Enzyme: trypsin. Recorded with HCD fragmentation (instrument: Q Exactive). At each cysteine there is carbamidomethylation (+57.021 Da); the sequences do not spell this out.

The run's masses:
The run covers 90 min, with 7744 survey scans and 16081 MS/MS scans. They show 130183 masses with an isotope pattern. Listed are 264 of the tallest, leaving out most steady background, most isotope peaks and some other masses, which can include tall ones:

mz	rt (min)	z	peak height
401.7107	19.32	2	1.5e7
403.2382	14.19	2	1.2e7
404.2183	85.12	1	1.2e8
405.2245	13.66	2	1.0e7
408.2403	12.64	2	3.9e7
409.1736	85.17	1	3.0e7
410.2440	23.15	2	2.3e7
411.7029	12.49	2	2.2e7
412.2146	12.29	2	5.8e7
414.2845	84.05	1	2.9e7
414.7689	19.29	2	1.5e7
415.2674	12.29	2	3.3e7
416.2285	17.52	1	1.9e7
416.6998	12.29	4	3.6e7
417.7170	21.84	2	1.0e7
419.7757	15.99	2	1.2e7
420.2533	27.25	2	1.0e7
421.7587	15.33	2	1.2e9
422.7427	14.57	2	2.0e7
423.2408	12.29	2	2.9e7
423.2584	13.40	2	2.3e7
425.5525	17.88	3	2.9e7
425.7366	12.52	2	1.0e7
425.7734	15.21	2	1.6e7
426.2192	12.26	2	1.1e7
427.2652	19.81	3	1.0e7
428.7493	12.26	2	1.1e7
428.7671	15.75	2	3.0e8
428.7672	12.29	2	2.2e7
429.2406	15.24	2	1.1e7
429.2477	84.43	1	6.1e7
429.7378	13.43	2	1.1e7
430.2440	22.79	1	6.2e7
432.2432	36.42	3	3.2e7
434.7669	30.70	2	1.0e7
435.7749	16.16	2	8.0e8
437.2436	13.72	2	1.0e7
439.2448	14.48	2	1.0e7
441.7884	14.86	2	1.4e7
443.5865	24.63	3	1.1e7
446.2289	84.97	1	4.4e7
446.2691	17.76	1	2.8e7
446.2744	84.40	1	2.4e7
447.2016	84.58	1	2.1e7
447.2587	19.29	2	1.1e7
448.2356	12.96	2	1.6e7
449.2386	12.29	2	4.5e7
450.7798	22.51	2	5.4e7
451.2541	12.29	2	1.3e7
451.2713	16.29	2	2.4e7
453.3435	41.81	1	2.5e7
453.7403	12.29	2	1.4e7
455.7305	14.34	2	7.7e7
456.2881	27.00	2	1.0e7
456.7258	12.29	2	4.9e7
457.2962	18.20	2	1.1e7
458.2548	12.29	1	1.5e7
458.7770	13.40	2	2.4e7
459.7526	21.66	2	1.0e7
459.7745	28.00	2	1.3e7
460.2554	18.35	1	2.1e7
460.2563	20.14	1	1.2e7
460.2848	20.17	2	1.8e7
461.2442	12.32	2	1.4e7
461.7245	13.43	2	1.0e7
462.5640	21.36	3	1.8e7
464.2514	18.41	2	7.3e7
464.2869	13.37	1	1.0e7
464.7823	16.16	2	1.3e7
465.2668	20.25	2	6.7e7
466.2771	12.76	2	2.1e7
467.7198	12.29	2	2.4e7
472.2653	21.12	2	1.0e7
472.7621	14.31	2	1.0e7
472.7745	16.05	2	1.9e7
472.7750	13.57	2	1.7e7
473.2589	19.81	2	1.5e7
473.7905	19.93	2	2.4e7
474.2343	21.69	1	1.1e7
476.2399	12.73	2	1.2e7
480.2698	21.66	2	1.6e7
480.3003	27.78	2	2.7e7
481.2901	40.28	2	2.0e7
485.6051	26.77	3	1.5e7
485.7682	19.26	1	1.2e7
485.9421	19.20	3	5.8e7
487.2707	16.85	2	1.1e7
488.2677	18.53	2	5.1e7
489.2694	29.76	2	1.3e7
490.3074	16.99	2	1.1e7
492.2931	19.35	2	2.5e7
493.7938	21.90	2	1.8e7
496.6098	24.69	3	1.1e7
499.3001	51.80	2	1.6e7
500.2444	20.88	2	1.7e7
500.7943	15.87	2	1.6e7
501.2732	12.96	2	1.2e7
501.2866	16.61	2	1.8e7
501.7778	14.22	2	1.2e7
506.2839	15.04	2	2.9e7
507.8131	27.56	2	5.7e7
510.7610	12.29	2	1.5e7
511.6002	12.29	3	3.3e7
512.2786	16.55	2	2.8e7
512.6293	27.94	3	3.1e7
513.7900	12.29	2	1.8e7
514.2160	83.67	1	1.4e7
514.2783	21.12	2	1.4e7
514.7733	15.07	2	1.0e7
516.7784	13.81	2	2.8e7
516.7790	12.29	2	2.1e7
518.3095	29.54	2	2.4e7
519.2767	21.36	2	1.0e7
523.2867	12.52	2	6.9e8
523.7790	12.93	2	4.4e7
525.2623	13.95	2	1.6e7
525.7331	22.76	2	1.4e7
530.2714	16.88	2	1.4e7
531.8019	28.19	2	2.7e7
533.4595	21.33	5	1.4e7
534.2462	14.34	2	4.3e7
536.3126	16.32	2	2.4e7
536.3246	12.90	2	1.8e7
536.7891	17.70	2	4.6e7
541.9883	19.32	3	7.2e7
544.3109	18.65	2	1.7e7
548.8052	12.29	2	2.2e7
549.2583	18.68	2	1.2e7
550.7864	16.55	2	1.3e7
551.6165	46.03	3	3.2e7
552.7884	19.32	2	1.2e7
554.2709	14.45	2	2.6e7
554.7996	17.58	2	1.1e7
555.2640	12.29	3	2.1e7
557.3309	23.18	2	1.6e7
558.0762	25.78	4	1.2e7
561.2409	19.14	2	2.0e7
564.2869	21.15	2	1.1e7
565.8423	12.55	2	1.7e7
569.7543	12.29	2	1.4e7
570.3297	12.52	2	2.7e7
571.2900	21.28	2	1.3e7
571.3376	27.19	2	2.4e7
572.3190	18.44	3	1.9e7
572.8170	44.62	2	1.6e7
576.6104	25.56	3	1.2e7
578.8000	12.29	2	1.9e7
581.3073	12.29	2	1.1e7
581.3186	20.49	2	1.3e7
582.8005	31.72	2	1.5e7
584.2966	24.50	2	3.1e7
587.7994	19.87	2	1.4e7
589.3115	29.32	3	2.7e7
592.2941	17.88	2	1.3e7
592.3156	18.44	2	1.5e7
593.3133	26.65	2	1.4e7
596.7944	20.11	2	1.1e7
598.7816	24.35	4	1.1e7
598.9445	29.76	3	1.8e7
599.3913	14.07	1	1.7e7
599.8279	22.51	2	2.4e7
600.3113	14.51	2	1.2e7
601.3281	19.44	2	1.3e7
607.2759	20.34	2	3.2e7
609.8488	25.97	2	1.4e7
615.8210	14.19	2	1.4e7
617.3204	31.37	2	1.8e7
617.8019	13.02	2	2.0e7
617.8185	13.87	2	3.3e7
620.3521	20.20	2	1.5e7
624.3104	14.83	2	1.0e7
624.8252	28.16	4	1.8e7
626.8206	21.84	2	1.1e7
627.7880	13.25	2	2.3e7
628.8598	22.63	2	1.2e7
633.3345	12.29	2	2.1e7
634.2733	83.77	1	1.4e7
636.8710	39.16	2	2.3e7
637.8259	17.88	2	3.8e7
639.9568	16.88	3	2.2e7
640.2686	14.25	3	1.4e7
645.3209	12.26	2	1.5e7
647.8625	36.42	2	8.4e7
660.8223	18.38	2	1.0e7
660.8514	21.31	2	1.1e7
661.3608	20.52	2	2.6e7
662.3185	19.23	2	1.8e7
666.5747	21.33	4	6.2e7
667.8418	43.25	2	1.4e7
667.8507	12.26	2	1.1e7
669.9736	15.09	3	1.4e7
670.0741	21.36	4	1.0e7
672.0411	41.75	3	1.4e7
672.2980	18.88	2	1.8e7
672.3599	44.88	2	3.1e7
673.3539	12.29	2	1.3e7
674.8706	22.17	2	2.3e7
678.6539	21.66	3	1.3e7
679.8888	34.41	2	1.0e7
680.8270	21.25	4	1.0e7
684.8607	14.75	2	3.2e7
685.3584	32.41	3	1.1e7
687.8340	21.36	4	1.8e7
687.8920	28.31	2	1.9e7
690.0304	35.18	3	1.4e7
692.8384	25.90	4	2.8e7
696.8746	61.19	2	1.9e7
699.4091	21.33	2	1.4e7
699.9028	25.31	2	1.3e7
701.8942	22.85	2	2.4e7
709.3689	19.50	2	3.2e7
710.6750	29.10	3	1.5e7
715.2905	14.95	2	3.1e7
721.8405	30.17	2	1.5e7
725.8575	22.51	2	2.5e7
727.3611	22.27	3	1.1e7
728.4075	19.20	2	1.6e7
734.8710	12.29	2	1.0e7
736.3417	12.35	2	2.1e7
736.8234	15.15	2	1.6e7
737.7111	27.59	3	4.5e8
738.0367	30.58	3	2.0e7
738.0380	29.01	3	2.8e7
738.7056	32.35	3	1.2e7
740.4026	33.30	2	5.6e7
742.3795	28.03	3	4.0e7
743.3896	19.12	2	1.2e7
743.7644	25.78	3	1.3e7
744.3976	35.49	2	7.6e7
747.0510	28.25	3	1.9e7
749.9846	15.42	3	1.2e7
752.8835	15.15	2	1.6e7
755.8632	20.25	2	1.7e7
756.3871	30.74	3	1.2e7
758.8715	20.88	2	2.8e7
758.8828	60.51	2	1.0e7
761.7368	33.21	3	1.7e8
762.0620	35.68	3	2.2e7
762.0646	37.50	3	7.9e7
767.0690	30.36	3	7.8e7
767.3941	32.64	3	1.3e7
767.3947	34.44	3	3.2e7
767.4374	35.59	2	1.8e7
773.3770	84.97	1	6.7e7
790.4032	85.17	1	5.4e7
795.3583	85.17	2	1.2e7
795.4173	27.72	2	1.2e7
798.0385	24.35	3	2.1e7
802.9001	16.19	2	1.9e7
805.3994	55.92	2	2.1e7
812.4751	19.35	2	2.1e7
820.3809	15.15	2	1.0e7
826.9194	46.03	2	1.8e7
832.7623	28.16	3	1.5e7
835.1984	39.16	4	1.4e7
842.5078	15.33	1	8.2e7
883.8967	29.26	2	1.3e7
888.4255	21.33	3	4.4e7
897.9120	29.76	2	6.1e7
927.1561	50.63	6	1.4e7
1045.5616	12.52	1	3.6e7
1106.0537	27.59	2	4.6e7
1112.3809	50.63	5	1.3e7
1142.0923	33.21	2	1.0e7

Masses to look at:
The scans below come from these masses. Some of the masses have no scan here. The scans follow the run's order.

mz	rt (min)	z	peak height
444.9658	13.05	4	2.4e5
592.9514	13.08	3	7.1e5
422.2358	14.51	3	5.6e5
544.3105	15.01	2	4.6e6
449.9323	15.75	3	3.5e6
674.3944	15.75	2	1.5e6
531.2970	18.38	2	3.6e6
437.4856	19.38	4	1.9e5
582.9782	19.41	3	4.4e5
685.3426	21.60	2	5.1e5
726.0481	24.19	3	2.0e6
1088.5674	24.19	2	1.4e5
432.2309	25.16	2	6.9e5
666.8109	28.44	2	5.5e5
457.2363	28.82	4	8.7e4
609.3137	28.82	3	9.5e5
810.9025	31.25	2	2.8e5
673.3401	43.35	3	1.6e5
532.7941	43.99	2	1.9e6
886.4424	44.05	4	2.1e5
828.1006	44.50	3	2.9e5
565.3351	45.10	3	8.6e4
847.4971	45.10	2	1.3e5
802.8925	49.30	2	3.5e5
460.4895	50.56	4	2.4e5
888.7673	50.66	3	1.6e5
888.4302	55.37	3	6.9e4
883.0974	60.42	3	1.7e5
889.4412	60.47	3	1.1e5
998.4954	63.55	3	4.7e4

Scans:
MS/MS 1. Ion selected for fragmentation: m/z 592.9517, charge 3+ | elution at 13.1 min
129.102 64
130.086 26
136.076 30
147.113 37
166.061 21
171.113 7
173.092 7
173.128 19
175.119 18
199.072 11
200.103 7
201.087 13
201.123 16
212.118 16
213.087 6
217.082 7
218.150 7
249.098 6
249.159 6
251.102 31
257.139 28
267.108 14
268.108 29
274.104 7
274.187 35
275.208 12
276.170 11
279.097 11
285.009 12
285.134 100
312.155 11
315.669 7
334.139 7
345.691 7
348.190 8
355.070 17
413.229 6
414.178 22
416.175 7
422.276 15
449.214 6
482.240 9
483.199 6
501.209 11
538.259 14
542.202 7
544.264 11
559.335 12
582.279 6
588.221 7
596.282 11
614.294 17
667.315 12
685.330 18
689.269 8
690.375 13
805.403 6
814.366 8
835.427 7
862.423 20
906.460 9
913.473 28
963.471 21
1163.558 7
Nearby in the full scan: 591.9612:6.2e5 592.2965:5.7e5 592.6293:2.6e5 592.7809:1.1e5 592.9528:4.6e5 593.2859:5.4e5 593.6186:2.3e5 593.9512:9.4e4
Labelled peaks:
y1-H2O	129.10
y1-NH3	130.09
y1	147.11
internal AE-CO	173.09
internal SL-CO	173.13
internal ES-H2O	199.07
internal AE	201.09
internal SL	201.12
internal ES	217.08
internal HE-H2O	249.10
a2	257.14
internal HE	267.11
internal TGD	274.10
y2	275.21
internal FK	276.17
b2	285.13
y5²⁺	345.69
internal HFK	413.23
b3	414.18
internal MHF	416.18
y3	422.28
y8²⁺	482.24
b4-H2O	483.20
b4	501.21
y4	559.34
y10²⁺	582.28
b5-H2O	596.28
b5	614.29
b6-H2O	667.32
b6	685.33
y5	690.38
y6	805.40
b7	814.37
y7	862.42
y8	963.47
y10	1163.56
Call: FHESLAETGDMHFKK
Chance of being right: 99%

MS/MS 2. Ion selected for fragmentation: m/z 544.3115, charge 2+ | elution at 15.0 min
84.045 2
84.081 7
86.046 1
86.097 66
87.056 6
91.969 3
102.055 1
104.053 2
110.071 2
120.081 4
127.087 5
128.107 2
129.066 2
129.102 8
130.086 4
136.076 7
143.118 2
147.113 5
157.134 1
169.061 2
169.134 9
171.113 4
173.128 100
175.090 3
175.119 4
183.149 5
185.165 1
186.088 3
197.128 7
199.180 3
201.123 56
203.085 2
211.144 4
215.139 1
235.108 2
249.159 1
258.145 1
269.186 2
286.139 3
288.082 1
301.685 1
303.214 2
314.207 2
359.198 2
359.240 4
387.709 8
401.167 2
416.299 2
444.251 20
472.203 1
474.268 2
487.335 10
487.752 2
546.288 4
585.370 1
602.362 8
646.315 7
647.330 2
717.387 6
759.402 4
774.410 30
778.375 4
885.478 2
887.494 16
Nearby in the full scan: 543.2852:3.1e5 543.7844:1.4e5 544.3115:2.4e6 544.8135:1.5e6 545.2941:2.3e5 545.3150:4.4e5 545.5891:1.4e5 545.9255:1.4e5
Labelled peaks:
imm(K-NH3)	84.08
imm(L/I)	86.10
y1-H2O	129.10
y1-NH3	130.09
internal LG-CO	143.12
y1	147.11
internal LG	171.11
a2	173.13
b2	201.12
internal LGD	286.14
internal GDD	288.08
y5²⁺	301.69
y2	303.21
b3	314.21
y6²⁺	359.20
y7²⁺	387.71
internal LGDD	401.17
y3	416.30
y8²⁺	444.25
y4	487.34
y5	602.36
y6	717.39
y7	774.41
y8	887.49
Call: SLLGDDALRK
Chance of being right: 99%

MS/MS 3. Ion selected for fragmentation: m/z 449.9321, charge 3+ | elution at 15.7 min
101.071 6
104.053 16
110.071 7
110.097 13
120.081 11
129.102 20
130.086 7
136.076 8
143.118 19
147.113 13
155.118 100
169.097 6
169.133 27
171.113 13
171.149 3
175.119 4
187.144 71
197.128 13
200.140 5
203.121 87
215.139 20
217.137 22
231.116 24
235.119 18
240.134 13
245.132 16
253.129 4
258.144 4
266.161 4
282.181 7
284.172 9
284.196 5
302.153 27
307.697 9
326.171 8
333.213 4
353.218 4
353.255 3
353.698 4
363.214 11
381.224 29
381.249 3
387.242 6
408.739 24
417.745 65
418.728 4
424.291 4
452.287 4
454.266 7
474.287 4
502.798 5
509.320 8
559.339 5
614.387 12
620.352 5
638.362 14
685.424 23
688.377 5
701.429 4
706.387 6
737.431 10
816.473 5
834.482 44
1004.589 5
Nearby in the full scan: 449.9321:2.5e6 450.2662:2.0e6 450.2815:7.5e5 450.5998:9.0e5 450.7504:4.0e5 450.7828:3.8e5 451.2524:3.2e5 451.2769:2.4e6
Labelled peaks:
imm(M)	104.05
imm(H)	110.07
y1-H2O	129.10
y1-NH3	130.09
y1	147.11
a2	203.12
b2	231.12
y2-H2O	266.16
y2	284.17
internal LGL	284.20
internal MLG	302.15
internal PVE	326.17
y3-H2O	363.21
y3	381.22
internal LGLP	381.25
y7-H2O²⁺	408.74
y7²⁺	417.75
internal PVEK	454.27
y8²⁺	474.29
y9²⁺	502.80
y4	509.32
y10²⁺	559.34
y5-H2O	620.35
y5	638.36
internal PVEKPH	688.38
y6	737.43
y7-H2O	816.47
y7	834.48
y9	1004.59
Call: VMLGLPVEKPHK
Chance of being right: 99%

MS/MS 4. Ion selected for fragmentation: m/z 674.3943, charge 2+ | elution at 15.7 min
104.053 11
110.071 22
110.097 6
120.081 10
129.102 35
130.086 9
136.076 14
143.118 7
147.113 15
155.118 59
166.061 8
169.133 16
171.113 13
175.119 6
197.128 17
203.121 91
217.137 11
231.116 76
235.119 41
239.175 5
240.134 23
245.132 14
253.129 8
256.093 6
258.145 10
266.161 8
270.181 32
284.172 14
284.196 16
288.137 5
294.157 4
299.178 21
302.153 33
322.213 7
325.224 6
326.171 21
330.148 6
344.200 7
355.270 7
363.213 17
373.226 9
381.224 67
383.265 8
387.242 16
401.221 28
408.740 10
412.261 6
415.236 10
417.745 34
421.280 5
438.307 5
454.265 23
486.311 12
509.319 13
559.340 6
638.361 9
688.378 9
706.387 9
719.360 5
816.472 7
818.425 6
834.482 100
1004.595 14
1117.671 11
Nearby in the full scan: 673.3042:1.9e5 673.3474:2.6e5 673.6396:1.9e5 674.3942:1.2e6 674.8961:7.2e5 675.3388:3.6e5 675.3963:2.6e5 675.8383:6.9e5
Same neutral mass as scan 3, at another charge and at about the same time. Recurring here: scan 3's y2, y3, y4, y5, y7, y7²⁺, y9 and y10²⁺.
Labelled peaks:
imm(M)	104.05
imm(H)	110.07
y1-H2O	129.10
y1-NH3	130.09
internal LG-CO	143.12
y1	147.11
internal PV-CO	169.13
internal LG	171.11
internal PV	197.13
a2	203.12
internal ML-CO	217.14
b2	231.12
internal PH	235.12
internal EK-H2O	240.13
internal ML	245.13
internal EK	258.15
y2-H2O	266.16
y2	284.17
internal LGL	284.20
internal MLG	302.15
internal PVE	326.17
b3	344.20
y3-H2O	363.21
a4	373.23
y3	381.22
b4	401.22
y7-H2O²⁺	408.74
internal MLGL	415.24
y7²⁺	417.75
internal PVEK	454.27
y4	509.32
y10²⁺	559.34
y5	638.36
internal PVEKPH	688.38
y7-H2O	816.47
y7	834.48
y9	1004.60
y10	1117.67
Call: VMLGLPVEKPHK
Chance of being right: 99%

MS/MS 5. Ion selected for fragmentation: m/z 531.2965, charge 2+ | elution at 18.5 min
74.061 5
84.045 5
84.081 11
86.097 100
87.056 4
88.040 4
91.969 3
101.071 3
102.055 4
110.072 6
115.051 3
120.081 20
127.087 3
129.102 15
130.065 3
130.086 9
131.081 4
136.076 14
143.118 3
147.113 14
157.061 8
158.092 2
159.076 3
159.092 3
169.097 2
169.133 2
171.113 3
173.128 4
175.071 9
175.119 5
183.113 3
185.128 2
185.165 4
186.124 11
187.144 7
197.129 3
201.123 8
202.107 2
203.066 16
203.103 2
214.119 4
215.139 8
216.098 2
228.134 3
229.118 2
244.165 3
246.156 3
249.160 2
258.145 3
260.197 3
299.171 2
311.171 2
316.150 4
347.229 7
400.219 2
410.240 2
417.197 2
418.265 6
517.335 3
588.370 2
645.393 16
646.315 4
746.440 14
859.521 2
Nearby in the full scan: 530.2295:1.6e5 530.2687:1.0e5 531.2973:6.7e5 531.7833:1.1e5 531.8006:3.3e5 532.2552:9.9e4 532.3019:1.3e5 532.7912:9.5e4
Labelled peaks:
imm(T)	74.06
imm(K-NH3)	84.08
imm(L/I)	86.10
imm(D)	88.04
y1-H2O	129.10
y1-NH3	130.09
internal TG-CO	131.08
internal AV-CO	143.12
y1	147.11
internal TG	159.08
internal AV	171.11
internal SI-CO	173.13
a2	175.07
internal SI-H2O	183.11
internal LT-CO	187.14
internal LT-H2O	197.13
internal SI	201.12
b2	203.07
internal LT	215.14
internal GAV	228.13
internal DL	229.12
internal VAS	258.15
y2	260.20
internal GAVA	299.17
b3	316.15
y3	347.23
b4	417.20
y4	418.27
y5	517.34
y6	588.37
y7	645.39
y8	746.44
y9	859.52
Call: SDLTGAVASIK
Chance of being right: 99%

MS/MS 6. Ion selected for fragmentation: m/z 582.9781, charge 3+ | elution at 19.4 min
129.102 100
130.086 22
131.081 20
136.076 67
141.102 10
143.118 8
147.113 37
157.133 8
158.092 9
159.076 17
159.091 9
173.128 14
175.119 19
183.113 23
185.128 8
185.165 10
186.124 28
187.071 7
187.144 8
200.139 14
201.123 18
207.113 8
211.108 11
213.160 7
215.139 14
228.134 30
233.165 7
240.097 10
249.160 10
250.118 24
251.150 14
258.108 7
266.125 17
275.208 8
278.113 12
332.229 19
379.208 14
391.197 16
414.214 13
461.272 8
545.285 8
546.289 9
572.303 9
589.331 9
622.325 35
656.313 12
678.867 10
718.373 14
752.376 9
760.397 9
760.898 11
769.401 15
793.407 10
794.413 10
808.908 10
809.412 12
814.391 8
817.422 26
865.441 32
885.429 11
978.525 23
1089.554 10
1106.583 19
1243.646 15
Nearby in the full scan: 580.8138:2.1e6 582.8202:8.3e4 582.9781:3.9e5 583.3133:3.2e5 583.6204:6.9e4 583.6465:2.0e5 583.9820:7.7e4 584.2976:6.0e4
Labelled peaks:
y1-H2O	129.10
y1-NH3	130.09
imm(Y)	136.08
y1	147.11
internal EG-CO	159.08
internal GK	186.12
internal EG	187.07
a2	200.14
b2-NH3	211.11
b2	228.13
internal EQ-H2O	240.10
internal NY-CO	250.12
internal LH	251.15
internal EQ	258.11
internal HQ	266.13
y2	275.21
internal NY	278.11
y3	332.23
internal LHQ	379.21
b3	391.20
internal YLH	414.21
y4	461.27
y9-NH3²⁺	545.29
y5-NH3	572.30
y5	589.33
y10²⁺	622.33
y11²⁺	678.87
y6	718.37
b6-NH3	752.38
y12²⁺	760.40
y12²⁺ 13C	760.90
b6	769.40
y13-NH3²⁺	808.91
y13-NH3²⁺ 13C	809.41
y13²⁺	817.42
y7	865.44
y8	978.53
y9-NH3	1089.55
y9	1106.58
y10	1243.65
Call: INYLHQIFEQEGKK
Chance of being right: 99%

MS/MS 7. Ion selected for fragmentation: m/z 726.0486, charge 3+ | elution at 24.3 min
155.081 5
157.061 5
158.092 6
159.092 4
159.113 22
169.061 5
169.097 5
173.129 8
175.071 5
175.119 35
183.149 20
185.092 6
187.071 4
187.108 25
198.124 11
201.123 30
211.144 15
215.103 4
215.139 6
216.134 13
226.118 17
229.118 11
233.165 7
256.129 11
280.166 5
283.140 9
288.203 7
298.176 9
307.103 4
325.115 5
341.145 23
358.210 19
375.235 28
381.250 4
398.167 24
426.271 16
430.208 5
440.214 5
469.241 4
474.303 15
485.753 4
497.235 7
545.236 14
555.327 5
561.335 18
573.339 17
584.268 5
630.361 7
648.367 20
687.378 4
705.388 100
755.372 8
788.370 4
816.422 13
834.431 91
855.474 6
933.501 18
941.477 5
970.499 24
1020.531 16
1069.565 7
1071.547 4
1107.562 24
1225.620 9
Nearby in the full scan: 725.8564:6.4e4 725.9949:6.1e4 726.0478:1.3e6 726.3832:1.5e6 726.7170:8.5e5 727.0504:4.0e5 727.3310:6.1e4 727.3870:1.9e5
Labelled peaks:
internal GP	155.08
internal SS-H2O	157.06
y1-NH3	158.09
internal VS-CO	159.11
internal EG-H2O	169.06
internal VS-H2O	169.10
internal SI-CO	173.13
internal SS	175.07
y1	175.12
internal PI-CO	183.15
internal SP	185.09
internal EG	187.07
internal VS	187.11
b2-H2O	198.12
internal SI	201.12
internal PI	211.14
internal DV	215.10
b2	216.13
internal PQ	226.12
internal VE	229.12
internal SPI-H2O	280.17
internal GPQ	283.14
y2	288.20
internal SPI	298.18
internal PQD	341.15
y3-NH3	358.21
y3	375.24
internal GPQD	398.17
b4	426.27
internal FGPQ	430.21
internal PQDV	440.21
y4	474.30
b9²⁺	485.75
b5-H2O	555.33
y5	561.34
b5	573.34
b6	630.36
y6	648.37
y7-H2O	687.38
y7	705.39
y8-H2O	816.42
y8	834.43
b8	855.47
y9	933.50
b9	970.50
y10	1020.53
b10	1069.57
y11	1107.56
b12-H2O	1225.62
Call: KSPIFGPQDVSSVEGSSVSIR
Chance of being right: 99%

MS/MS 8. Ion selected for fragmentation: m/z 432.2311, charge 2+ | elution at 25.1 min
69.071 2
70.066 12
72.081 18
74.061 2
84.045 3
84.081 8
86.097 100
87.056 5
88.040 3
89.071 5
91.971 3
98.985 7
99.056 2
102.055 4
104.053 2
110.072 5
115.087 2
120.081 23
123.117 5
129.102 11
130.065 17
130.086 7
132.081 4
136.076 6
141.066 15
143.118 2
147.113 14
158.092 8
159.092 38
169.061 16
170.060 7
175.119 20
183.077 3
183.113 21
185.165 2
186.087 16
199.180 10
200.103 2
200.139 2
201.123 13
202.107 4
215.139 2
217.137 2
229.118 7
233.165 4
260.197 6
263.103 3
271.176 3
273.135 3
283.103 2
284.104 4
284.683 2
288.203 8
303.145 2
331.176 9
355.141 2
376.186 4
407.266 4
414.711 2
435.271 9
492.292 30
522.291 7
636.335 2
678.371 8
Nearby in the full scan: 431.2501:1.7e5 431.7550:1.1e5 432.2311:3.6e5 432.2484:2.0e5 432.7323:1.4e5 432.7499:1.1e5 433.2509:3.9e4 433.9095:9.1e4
Labelled peaks:
imm(L/I)	86.10
imm(N)	87.06
imm(F)	120.08
a2	158.09
imm(W)	159.09
b2-NH3	169.06
y1	175.12
b2	186.09
y2-NH3	271.18
y2	288.20
y5-NH3²⁺	331.18
b3-NH3	355.14
y3	435.27
y4	492.29
y5	678.37
Call: ANWGFLR
Chance of being right: 98%

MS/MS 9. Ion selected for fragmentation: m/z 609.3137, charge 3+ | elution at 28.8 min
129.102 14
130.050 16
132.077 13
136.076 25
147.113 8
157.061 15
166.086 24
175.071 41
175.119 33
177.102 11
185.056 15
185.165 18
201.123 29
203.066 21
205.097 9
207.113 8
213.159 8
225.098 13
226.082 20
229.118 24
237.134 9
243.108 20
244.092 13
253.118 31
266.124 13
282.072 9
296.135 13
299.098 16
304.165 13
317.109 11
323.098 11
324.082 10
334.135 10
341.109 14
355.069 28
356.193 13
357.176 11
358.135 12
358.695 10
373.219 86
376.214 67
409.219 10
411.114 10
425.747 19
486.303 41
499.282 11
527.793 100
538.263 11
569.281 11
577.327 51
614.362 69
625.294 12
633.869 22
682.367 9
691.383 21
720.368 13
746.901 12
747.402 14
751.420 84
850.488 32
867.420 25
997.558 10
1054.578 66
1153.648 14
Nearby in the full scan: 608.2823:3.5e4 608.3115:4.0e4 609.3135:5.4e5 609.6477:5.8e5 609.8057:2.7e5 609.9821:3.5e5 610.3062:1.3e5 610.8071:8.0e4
Labelled peaks:
a2	175.07
y1	175.12
internal GF-CO	177.10
b2-H2O	185.06
internal LV-CO	185.17
internal DL-CO	201.12
b2	203.07
internal GF	205.10
internal LV	213.16
internal DL	229.12
internal VH	237.13
internal NQ	243.11
internal QD	244.09
internal HQ	266.12
b3-H2O	299.10
internal VGF	304.17
b3	317.11
y3-NH3	356.19
internal QDL	357.18
internal NQD	358.14
y3	373.22
y6²⁺	376.21
y7²⁺	425.75
y4	486.30
y8²⁺	499.28
y9²⁺	527.79
y10²⁺	577.33
y5	614.36
y11²⁺	633.87
y12²⁺	691.38
y13-NH3²⁺	746.90
y13-NH3²⁺ 13C	747.40
y6	751.42
y7	850.49
y8	997.56
y9	1054.58
y10	1153.65
Call: DSNQDLVGFVHQIPTR
Chance of being right: 99%

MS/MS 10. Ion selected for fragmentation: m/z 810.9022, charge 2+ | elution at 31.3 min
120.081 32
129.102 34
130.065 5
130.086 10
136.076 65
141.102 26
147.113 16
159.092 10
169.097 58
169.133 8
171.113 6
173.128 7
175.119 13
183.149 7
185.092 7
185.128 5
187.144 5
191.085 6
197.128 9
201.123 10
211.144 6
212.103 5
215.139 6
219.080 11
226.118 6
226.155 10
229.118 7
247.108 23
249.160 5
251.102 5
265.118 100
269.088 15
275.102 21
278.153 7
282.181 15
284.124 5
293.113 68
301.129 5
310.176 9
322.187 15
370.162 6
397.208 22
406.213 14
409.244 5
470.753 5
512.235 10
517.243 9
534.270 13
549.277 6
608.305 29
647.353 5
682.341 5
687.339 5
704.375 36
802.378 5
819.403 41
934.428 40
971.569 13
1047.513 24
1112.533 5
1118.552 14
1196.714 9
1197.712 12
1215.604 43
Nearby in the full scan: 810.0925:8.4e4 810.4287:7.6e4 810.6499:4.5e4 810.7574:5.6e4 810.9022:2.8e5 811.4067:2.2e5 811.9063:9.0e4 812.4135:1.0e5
Labelled peaks:
y1-H2O	129.10
y1-NH3	130.09
imm(Y)	136.08
internal PA-CO	141.10
y1	147.11
internal PA	169.10
internal GI	171.11
internal IP-CO	183.15
internal AI	185.13
internal ID-CO	201.12
internal IP	211.14
internal ID	229.12
a2	265.12
b2-H2O	275.10
y2	278.15
internal IPA	282.18
b2	293.11
internal PAID	397.21
y4	406.21
internal PAIDN(deam)	512.24
y5-NH3	517.24
y5	534.27
y12²⁺	608.31
y6	647.35
y7	704.38
y8	819.40
y9	934.43
y10	1047.51
y11	1118.55
Call: EYIPAIDN(deam)GIQGAMK
Chance of being right: 99%

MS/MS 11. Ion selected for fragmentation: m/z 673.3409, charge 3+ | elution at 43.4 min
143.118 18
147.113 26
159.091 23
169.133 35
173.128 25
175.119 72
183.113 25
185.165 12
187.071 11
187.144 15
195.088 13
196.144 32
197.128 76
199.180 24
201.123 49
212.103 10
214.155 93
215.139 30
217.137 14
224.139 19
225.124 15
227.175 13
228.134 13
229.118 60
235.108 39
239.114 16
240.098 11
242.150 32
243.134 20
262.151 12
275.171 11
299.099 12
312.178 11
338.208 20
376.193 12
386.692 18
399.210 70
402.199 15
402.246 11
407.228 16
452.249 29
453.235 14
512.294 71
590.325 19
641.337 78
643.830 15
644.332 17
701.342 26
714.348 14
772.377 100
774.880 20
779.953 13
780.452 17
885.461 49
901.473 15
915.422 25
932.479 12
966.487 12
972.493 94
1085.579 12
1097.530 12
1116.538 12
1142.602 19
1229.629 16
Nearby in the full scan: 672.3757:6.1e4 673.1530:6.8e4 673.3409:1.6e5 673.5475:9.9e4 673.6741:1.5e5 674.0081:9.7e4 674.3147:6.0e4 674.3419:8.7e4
Labelled peaks:
internal LS-CO	173.13
y1	175.12
internal LS-H2O	183.11
internal IL-CO	199.18
internal LS	201.12
a2	214.16
internal EI-CO	215.14
b2-H2O	224.14
b2-NH3	225.12
internal IL	227.18
internal LD	229.12
b2	242.15
internal EI	243.13
y2	312.18
b3-NH3	338.21
y6²⁺	386.69
y3	399.21
b4-H2O	452.25
b4-NH3	453.24
y4	512.29
y5	641.34
y12²⁺	643.83
y12²⁺ 13C	644.33
y13²⁺	701.34
b6-H2O	714.35
y6	772.38
y14²⁺	774.88
y7	885.46
b9-H2O	915.42
y8	972.49
y9	1085.58
y10	1142.60
y11	1229.63
Call: QILDFN(deam)GSGLSLMEISHR
Chance of being right: 98%

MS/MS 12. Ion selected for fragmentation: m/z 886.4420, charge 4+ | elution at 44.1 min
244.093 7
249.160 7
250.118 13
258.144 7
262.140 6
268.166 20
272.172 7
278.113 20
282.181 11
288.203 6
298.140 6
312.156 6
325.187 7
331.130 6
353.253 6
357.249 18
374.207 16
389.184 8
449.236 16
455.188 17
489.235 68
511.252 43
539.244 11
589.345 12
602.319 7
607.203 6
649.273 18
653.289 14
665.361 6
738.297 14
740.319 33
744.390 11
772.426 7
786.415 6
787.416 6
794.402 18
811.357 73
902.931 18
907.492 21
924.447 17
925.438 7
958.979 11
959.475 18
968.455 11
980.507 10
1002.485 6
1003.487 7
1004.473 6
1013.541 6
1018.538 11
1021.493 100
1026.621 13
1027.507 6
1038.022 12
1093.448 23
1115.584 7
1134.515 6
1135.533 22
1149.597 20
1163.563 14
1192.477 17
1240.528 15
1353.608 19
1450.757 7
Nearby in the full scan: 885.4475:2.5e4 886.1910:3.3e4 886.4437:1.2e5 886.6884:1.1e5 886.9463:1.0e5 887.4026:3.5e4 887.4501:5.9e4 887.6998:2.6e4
Labelled peaks:
internal LGS	258.14
y2	262.14
b3	268.17
internal PIA	282.18
internal NPI	325.19
internal PLY	374.21
internal PLYD	489.24
y9²⁺	511.25
y4	539.24
internal PLYDL	602.32
y5	653.29
y6	740.32
b7	772.43
y7	811.36
y8	924.45
y9-H2O	1003.49
y9-NH3	1004.47
y9	1021.49
y10	1135.53
Call: GLPLYDLGSSTLGINRPFNNNYNPIASNNYDK via the M+1 peak
Chance of being right: 50%
Other candidates: GLPLYDLGSSTLGINRPFNN(deam)NYNPIASNNYDK [10%]; GLPLYDLGSSTLGINRPFN(deam)NNYNPIASNNYDK [10%]; GLPLYDLGSSTLGIN(deam)RPFNNNYNPIASNNYDK [10%]
A deamidated peptide is hard to tell from a heavier isotope of the unmodified one.

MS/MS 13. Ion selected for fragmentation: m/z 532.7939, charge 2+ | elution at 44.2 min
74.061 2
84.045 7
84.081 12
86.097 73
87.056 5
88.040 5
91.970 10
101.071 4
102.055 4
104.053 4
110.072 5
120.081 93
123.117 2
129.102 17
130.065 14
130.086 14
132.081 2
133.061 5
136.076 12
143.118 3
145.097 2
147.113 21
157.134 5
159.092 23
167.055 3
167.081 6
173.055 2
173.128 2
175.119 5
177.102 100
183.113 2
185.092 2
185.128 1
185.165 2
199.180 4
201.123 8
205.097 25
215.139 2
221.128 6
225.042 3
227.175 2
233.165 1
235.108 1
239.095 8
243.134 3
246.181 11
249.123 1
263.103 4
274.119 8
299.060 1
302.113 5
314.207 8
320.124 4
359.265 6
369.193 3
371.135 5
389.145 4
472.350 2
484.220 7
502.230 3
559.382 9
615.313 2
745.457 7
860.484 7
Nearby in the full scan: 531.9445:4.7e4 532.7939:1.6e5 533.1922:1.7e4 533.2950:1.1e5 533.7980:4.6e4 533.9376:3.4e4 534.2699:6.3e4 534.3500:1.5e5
Labelled peaks:
imm(K-NH3)	84.08
imm(L/I)	86.10
imm(D)	88.04
imm(F)	120.08
y1-H2O	129.10
y1-NH3	130.09
y1	147.11
imm(W)	159.09
internal SL-CO	173.13
a2	177.10
internal SL-H2O	183.11
internal LL-CO	199.18
internal SL	201.12
b2	205.10
internal LL	227.18
internal FD-CO	235.11
y2	246.18
internal FD	263.10
internal WS	274.12
b3-H2O	302.11
internal SLL	314.21
b3	320.12
y3	359.27
internal DWS-H2O	371.14
internal DWS	389.15
y4	472.35
internal DWSL	502.23
y5	559.38
y6	745.46
y7	860.48
Call: GFDWSLLVK
Chance of being right: 99%

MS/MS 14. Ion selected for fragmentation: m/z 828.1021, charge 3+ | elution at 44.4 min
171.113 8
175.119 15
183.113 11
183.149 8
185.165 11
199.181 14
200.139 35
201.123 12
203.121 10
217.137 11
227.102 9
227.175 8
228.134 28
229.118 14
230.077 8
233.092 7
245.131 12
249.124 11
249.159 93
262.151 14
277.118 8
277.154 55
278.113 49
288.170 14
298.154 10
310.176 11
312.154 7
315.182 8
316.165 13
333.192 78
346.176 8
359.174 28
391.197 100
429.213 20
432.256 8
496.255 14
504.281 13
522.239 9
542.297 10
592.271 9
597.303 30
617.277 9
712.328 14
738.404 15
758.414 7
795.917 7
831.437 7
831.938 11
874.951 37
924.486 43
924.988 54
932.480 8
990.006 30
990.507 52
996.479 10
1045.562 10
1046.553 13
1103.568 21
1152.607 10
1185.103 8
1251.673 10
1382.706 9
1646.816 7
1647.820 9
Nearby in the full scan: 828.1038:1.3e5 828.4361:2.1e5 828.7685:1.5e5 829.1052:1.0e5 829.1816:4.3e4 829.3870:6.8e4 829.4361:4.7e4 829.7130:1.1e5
Labelled peaks:
internal GI	171.11
internal LI-CO	199.18
internal NL-CO	200.14
internal ID-CO	201.12
internal LM-CO	217.14
internal LI	227.18
internal NL	228.13
internal ID	229.12
internal LM	245.13
a2	249.16
b2	277.15
internal YN	278.11
y2-H2O	315.18
y2-NH3	316.17
y2	333.19
internal NLM	359.17
b3	391.20
y3	496.26
b4	504.28
internal YNLM	522.24
y4	597.30
y5	712.33
y12²⁺	738.40
y13²⁺	795.92
y14²⁺	831.44
y14²⁺ 13C	831.94
y15²⁺	874.95
y16²⁺	924.49
y16²⁺ 13C	924.99
y17²⁺	990.01
y17²⁺ 13C	990.51
y8	996.48
y18²⁺	1046.55
y19²⁺	1103.57
y20²⁺	1185.10
Call: IYNLMVSADRPLINGIDTYWK
Chance of being right: 99%

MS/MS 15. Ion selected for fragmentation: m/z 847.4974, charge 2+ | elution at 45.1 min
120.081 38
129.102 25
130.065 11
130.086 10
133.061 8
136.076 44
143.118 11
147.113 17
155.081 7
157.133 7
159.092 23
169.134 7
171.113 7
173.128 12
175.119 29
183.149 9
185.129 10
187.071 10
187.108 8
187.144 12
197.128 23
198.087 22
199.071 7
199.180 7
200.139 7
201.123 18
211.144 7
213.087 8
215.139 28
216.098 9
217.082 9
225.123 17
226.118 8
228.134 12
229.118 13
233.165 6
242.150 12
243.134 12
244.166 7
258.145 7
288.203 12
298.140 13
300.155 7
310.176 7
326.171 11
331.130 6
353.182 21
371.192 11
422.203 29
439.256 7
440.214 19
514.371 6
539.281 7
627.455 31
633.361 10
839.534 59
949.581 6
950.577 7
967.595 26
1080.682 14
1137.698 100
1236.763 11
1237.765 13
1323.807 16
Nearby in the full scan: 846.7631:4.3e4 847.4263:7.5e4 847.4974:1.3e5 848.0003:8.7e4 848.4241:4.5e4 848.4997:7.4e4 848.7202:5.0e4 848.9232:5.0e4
Labelled peaks:
internal GI-CO	143.12
internal GI	171.11
y1	175.12
internal SV	187.11
internal QS-H2O	198.09
internal DI-CO	201.12
internal PD	213.09
a2	215.14
internal QS	216.10
b2-H2O	225.12
internal QP	226.12
internal DI	229.12
internal LQ	242.15
b2	243.13
y2	288.20
internal PDI	326.17
b3-H2O	353.18
b3	371.19
internal PDIL	439.26
b4-H2O	440.21
y4	514.37
b5-H2O	539.28
y5	627.46
y7	839.53
y8-H2O	949.58
y8	967.60
y9	1080.68
y10	1137.70
y11	1236.76
y11 13C	1237.77
y12	1323.81
Call: ELQSVGIQPDILILR
Chance of being right: 99%

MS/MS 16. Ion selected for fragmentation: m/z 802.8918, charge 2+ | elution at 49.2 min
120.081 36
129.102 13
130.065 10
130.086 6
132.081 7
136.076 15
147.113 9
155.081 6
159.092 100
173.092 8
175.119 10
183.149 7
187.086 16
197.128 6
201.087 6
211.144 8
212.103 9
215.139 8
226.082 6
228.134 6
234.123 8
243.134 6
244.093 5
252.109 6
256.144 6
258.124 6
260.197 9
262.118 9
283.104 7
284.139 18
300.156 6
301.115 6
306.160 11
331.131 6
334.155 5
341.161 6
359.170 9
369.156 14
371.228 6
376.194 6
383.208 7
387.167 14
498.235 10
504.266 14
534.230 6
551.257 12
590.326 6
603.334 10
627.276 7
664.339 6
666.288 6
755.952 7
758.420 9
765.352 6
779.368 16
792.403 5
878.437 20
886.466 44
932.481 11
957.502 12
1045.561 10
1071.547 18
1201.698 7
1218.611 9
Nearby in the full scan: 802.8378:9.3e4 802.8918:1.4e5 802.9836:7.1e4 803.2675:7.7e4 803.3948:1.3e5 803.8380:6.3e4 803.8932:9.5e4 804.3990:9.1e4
Labelled peaks:
imm(F)	120.08
y1-H2O	129.10
y1-NH3	130.09
y1	147.11
imm(W)	159.09
a2	173.09
b2	201.09
internal EL-CO	215.14
internal FN-CO	234.12
internal EL	243.13
internal PW-CO	256.14
internal AW	258.12
y2	260.20
internal FN	262.12
internal PW	284.14
internal WF-CO	306.16
internal WF	334.16
a3	359.17
b3-H2O	369.16
y3-H2O	371.23
internal PWV	383.21
b3	387.17
internal PWVD	498.24
y4	504.27
b4	534.23
y5	603.33
internal PWVDE	627.28
y7	886.47
y8	957.50
y9	1071.55
y10	1218.61
Call: EAWFNAPWVDELK
Chance of being right: 99%

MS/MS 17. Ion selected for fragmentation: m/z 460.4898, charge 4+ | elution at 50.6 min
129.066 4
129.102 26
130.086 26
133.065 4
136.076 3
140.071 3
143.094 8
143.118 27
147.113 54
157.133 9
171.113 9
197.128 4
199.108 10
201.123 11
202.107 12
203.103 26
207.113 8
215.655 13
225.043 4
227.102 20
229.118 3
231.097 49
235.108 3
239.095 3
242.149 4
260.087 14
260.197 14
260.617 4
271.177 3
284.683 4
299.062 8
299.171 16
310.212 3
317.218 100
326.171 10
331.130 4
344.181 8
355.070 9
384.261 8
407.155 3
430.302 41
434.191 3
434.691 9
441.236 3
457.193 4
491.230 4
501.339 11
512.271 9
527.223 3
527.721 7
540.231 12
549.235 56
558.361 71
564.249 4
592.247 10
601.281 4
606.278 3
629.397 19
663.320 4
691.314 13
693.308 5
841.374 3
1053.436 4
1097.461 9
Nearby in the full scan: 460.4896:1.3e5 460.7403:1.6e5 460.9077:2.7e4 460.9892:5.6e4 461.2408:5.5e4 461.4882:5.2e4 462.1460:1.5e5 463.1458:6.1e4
Labelled peaks: none
Call: unknown

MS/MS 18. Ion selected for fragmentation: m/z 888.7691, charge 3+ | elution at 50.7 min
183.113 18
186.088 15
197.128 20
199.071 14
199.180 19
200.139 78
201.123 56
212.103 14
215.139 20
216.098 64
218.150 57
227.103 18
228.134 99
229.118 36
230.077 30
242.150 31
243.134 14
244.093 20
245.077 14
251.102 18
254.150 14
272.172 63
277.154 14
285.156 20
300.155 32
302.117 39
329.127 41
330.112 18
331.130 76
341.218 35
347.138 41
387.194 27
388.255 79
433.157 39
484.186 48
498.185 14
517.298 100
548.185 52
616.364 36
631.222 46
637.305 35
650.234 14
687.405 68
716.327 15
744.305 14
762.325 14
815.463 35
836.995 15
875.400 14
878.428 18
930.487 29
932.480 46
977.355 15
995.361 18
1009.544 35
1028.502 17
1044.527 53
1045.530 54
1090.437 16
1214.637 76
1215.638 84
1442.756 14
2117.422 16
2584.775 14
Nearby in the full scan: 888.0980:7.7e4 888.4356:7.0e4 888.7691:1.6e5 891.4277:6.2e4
Labelled peaks:
internal TI-H2O	197.13
b2-NH3	199.07
y2-H2O	200.14
y2-NH3	201.12
internal TI	215.14
b2	216.10
y2	218.15
internal LN	228.13
internal VE	229.12
internal ND	230.08
internal GLA	242.15
internal DE	245.08
internal NLG	285.16
internal EAV	300.16
internal PGM(ox)	302.12
b3-H2O	329.13
b3-NH3	330.11
internal ILN	341.22
b3	347.14
y4	388.26
internal MPGM(ox)	433.16
b5-NH3	484.19
y5	517.30
internal PGM(ox)MD	548.19
y6	616.36
b6-NH3	631.22
y7	687.41
b9-H2O	977.36
b9	995.36
y10-NH3	1028.50
b10-H2O	1090.44
y14	1442.76
Call: QSMPGM(ox)MDTILNLGLNDEAVEGLAK via the M+1 peak
Chance of being right: 80%
Other candidates: QSMPGMM(ox)DTILNLGLNDEAVEGLAK via the M+1 peak [5%]
Same sequence; the site is what is uncertain.

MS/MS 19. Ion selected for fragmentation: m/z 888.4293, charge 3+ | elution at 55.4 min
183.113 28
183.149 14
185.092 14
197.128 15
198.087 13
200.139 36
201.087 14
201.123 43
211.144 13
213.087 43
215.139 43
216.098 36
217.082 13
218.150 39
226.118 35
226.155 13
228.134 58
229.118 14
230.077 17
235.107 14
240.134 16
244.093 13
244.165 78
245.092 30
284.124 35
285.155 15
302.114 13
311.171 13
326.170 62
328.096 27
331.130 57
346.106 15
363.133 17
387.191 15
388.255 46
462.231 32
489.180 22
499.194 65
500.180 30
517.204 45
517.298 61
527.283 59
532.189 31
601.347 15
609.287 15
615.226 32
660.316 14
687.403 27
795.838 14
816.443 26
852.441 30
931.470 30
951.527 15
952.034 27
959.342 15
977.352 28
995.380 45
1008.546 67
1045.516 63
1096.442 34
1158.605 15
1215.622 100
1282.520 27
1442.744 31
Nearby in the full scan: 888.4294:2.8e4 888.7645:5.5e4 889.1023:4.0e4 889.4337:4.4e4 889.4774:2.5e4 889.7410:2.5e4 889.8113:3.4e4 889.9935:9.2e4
Labelled peaks:
b2-H2O	198.09
y2-H2O	200.14
y2-NH3	201.12
b2	216.10
y2	218.15
internal NLG	285.16
internal M(ox)PG	302.11
b3-NH3	346.11
b3	363.13
y4	388.26
b5-H2O	499.19
b5-NH3	500.18
b5	517.20
y5	517.30
internal PGMMD	532.19
y7	687.40
y8	816.44
y9	931.47
b9-H2O	977.35
y10	1045.52
y11	1158.61
y12	1215.62
y14	1442.74
Call: QSM(ox)PGMMDTILNLGLNDEAVEGLAK
Chance of being right: 98%

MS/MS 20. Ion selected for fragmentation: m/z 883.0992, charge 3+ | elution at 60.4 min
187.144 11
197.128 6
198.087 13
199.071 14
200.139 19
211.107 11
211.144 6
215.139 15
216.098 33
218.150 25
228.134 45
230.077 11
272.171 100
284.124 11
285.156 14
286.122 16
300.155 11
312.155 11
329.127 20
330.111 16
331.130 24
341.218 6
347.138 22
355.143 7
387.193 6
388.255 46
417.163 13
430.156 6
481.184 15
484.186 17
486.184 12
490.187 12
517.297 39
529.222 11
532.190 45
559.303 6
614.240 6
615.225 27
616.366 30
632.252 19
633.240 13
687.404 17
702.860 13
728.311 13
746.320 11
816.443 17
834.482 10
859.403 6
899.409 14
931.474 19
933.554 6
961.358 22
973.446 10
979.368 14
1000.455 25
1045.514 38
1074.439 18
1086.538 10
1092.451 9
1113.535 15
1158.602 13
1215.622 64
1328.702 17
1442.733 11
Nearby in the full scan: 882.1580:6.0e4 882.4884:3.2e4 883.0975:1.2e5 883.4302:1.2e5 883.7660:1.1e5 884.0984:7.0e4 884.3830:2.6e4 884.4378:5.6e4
Compared with scan 19, this peptide measures about 15.99 Da lighter. The peaks in common include that scan's y4, y5, y7, y8, y9, y10, y11 and y12. Shifted by that mass: that scan's b3 to 347.14.
Labelled peaks:
internal TI-CO	187.14
internal TI-H2O	197.13
b2-H2O	198.09
b2-NH3	199.07
y2-H2O	200.14
internal TI	215.14
b2	216.10
y2	218.15
internal LN	228.13
internal ND	230.08
internal NLG	285.16
internal MPG	286.12
internal EAV	300.16
b3-H2O	329.13
b3-NH3	330.11
internal ILN	341.22
b3	347.14
y4	388.26
internal MPGM	417.16
internal NDEA	430.16
b5-NH3	484.19
y5	517.30
internal PGMMD	532.19
b6-H2O	614.24
b6-NH3	615.23
y6	616.37
b6	632.25
internal PGMMDT	633.24
y7	687.40
y8	816.44
y9	931.47
b9-H2O	961.36
b9	979.37
y10	1045.51
b10-H2O	1074.44
b10	1092.45
y11	1158.60
y12	1215.62
y13	1328.70
Call: QSMPGMMDTILNLGLNDEAVEGLAK
Chance of being right: 99%

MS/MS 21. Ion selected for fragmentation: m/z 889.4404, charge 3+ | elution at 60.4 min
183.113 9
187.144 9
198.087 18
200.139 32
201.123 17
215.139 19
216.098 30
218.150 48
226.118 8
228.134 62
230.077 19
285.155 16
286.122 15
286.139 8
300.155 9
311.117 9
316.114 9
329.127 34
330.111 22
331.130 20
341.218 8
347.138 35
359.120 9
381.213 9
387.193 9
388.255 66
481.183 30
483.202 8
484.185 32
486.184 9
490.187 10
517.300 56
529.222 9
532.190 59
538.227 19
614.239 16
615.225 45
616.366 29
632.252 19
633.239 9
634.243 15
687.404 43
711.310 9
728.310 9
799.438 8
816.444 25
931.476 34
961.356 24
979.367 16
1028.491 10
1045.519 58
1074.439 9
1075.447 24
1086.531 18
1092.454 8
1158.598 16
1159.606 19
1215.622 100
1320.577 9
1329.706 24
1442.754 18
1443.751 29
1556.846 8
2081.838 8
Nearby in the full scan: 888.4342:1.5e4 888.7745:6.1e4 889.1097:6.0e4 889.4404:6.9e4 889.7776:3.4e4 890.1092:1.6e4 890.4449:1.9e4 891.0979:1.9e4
Labelled peaks:
internal TI-CO	187.14
b2-H2O	198.09
y2-H2O	200.14
y2-NH3	201.12
internal TI	215.14
b2	216.10
y2	218.15
internal LN	228.13
internal ND	230.08
internal NLG	285.16
internal MPG	286.12
internal VEG	286.14
internal EAV	300.16
internal DEA	316.11
b3-H2O	329.13
b3-NH3	330.11
internal ILN	341.22
b3	347.14
internal NDE	359.12
y4	388.26
b5-H2O	483.20
b5-NH3	484.19
y5	517.30
b6-H2O	614.24
b6-NH3	615.23
y6	616.37
b6	632.25
y7	687.40
y8	816.44
y9	931.48
y10-NH3	1028.49
y10	1045.52
y11	1158.60
y11 13C	1159.61
y12	1215.62
y14	1442.75
y14 13C	1443.75
Call: QSMPGMM(ox)DTILNLGLNDEAVEGLAK via the M+3 peak
Chance of being right: 98%

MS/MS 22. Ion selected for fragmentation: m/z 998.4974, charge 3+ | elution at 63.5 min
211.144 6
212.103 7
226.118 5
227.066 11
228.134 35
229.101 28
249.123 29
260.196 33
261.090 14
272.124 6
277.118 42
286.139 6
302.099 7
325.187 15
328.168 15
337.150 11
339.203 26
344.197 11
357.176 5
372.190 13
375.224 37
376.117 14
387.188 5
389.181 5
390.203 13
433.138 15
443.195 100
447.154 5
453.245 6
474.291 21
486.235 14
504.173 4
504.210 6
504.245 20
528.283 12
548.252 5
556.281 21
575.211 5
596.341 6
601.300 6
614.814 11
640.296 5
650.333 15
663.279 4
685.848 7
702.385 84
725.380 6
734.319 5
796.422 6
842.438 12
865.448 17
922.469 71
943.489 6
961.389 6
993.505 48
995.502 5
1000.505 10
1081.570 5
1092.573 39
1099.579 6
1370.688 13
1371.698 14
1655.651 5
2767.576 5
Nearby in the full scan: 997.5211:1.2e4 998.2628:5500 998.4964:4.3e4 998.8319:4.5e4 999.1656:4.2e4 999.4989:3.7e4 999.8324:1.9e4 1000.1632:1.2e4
Labelled peaks:
internal PI	211.14
internal NP	212.10
internal IN	228.13
internal PM	229.10
a2	249.12
y2	260.20
internal EAA	272.12
b2	277.12
internal GVE	286.14
internal INP	325.19
internal PMV	328.17
internal PIQ	339.20
internal GVEA	357.18
b3-H2O	372.19
y3	375.22
internal TGVE	387.19
internal AGYP	389.18
b3	390.20
internal PMVD	443.20
internal NPIQ	453.25
y4	474.29
b4-H2O	486.24
b4	504.25
internal PMVDI	556.28
internal PIQTGV	596.34
b5	601.30
y6	702.39
b7	842.44
y7	865.45
y8	922.47
b8	943.49
y9	993.51
b9	1000.51
b10-H2O	1081.57
y10	1092.57
b10	1099.58
b13	1370.69
b13 13C	1371.70
Call: EFINPIQTGVEAAMQDGVVAGYPMVDIK via the M+1 peak
Chance of being right: 80%
Other candidates: EFINPIQTGVEAAMQ(deam)DGVVAGYPMVDIK [15%]
A deamidated peptide is hard to tell from a heavier isotope of the unmodified one.

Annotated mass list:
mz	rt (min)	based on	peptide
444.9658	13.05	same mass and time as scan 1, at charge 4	FHESLAETGDMHFKK
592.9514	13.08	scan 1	FHESLAETGDMHFKK
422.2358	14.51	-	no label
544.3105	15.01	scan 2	SLLGDDALRK
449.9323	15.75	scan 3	VMLGLPVEKPHK
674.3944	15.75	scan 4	VMLGLPVEKPHK
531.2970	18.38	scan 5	SDLTGAVASIK
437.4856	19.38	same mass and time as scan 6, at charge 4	INYLHQIFEQEGKK
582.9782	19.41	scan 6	INYLHQIFEQEGKK
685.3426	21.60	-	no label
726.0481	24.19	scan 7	KSPIFGPQDVSSVEGSSVSIR
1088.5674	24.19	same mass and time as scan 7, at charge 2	KSPIFGPQDVSSVEGSSVSIR
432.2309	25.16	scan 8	ANWGFLR
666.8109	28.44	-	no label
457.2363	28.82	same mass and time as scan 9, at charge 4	DSNQDLVGFVHQIPTR
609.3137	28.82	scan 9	DSNQDLVGFVHQIPTR
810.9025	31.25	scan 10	EYIPAIDN(deam)GIQGAMK
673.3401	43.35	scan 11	QILDFN(deam)GSGLSLMEISHR
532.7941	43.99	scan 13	GFDWSLLVK
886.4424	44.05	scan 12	GLPLYDLGSSTLGINRPFNNNYNPIASNNYDK via the M+1 peak (only a guess)
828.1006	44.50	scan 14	IYNLMVSADRPLINGIDTYWK
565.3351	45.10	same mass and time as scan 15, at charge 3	ELQSVGIQPDILILR
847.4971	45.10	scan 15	ELQSVGIQPDILILR
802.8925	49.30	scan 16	EAWFNAPWVDELK
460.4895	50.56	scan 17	no label
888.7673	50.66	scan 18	QSMPGM(ox)MDTILNLGLNDEAVEGLAK via the M+1 peak (site uncertain)
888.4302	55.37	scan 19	QSM(ox)PGMMDTILNLGLNDEAVEGLAK
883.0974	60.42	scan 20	QSMPGMMDTILNLGLNDEAVEGLAK
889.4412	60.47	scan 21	QSMPGMM(ox)DTILNLGLNDEAVEGLAK via the M+3 peak
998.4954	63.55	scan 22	EFINPIQTGVEAAMQDGVVAGYPMVDIK via the M+1 peak (uncertain)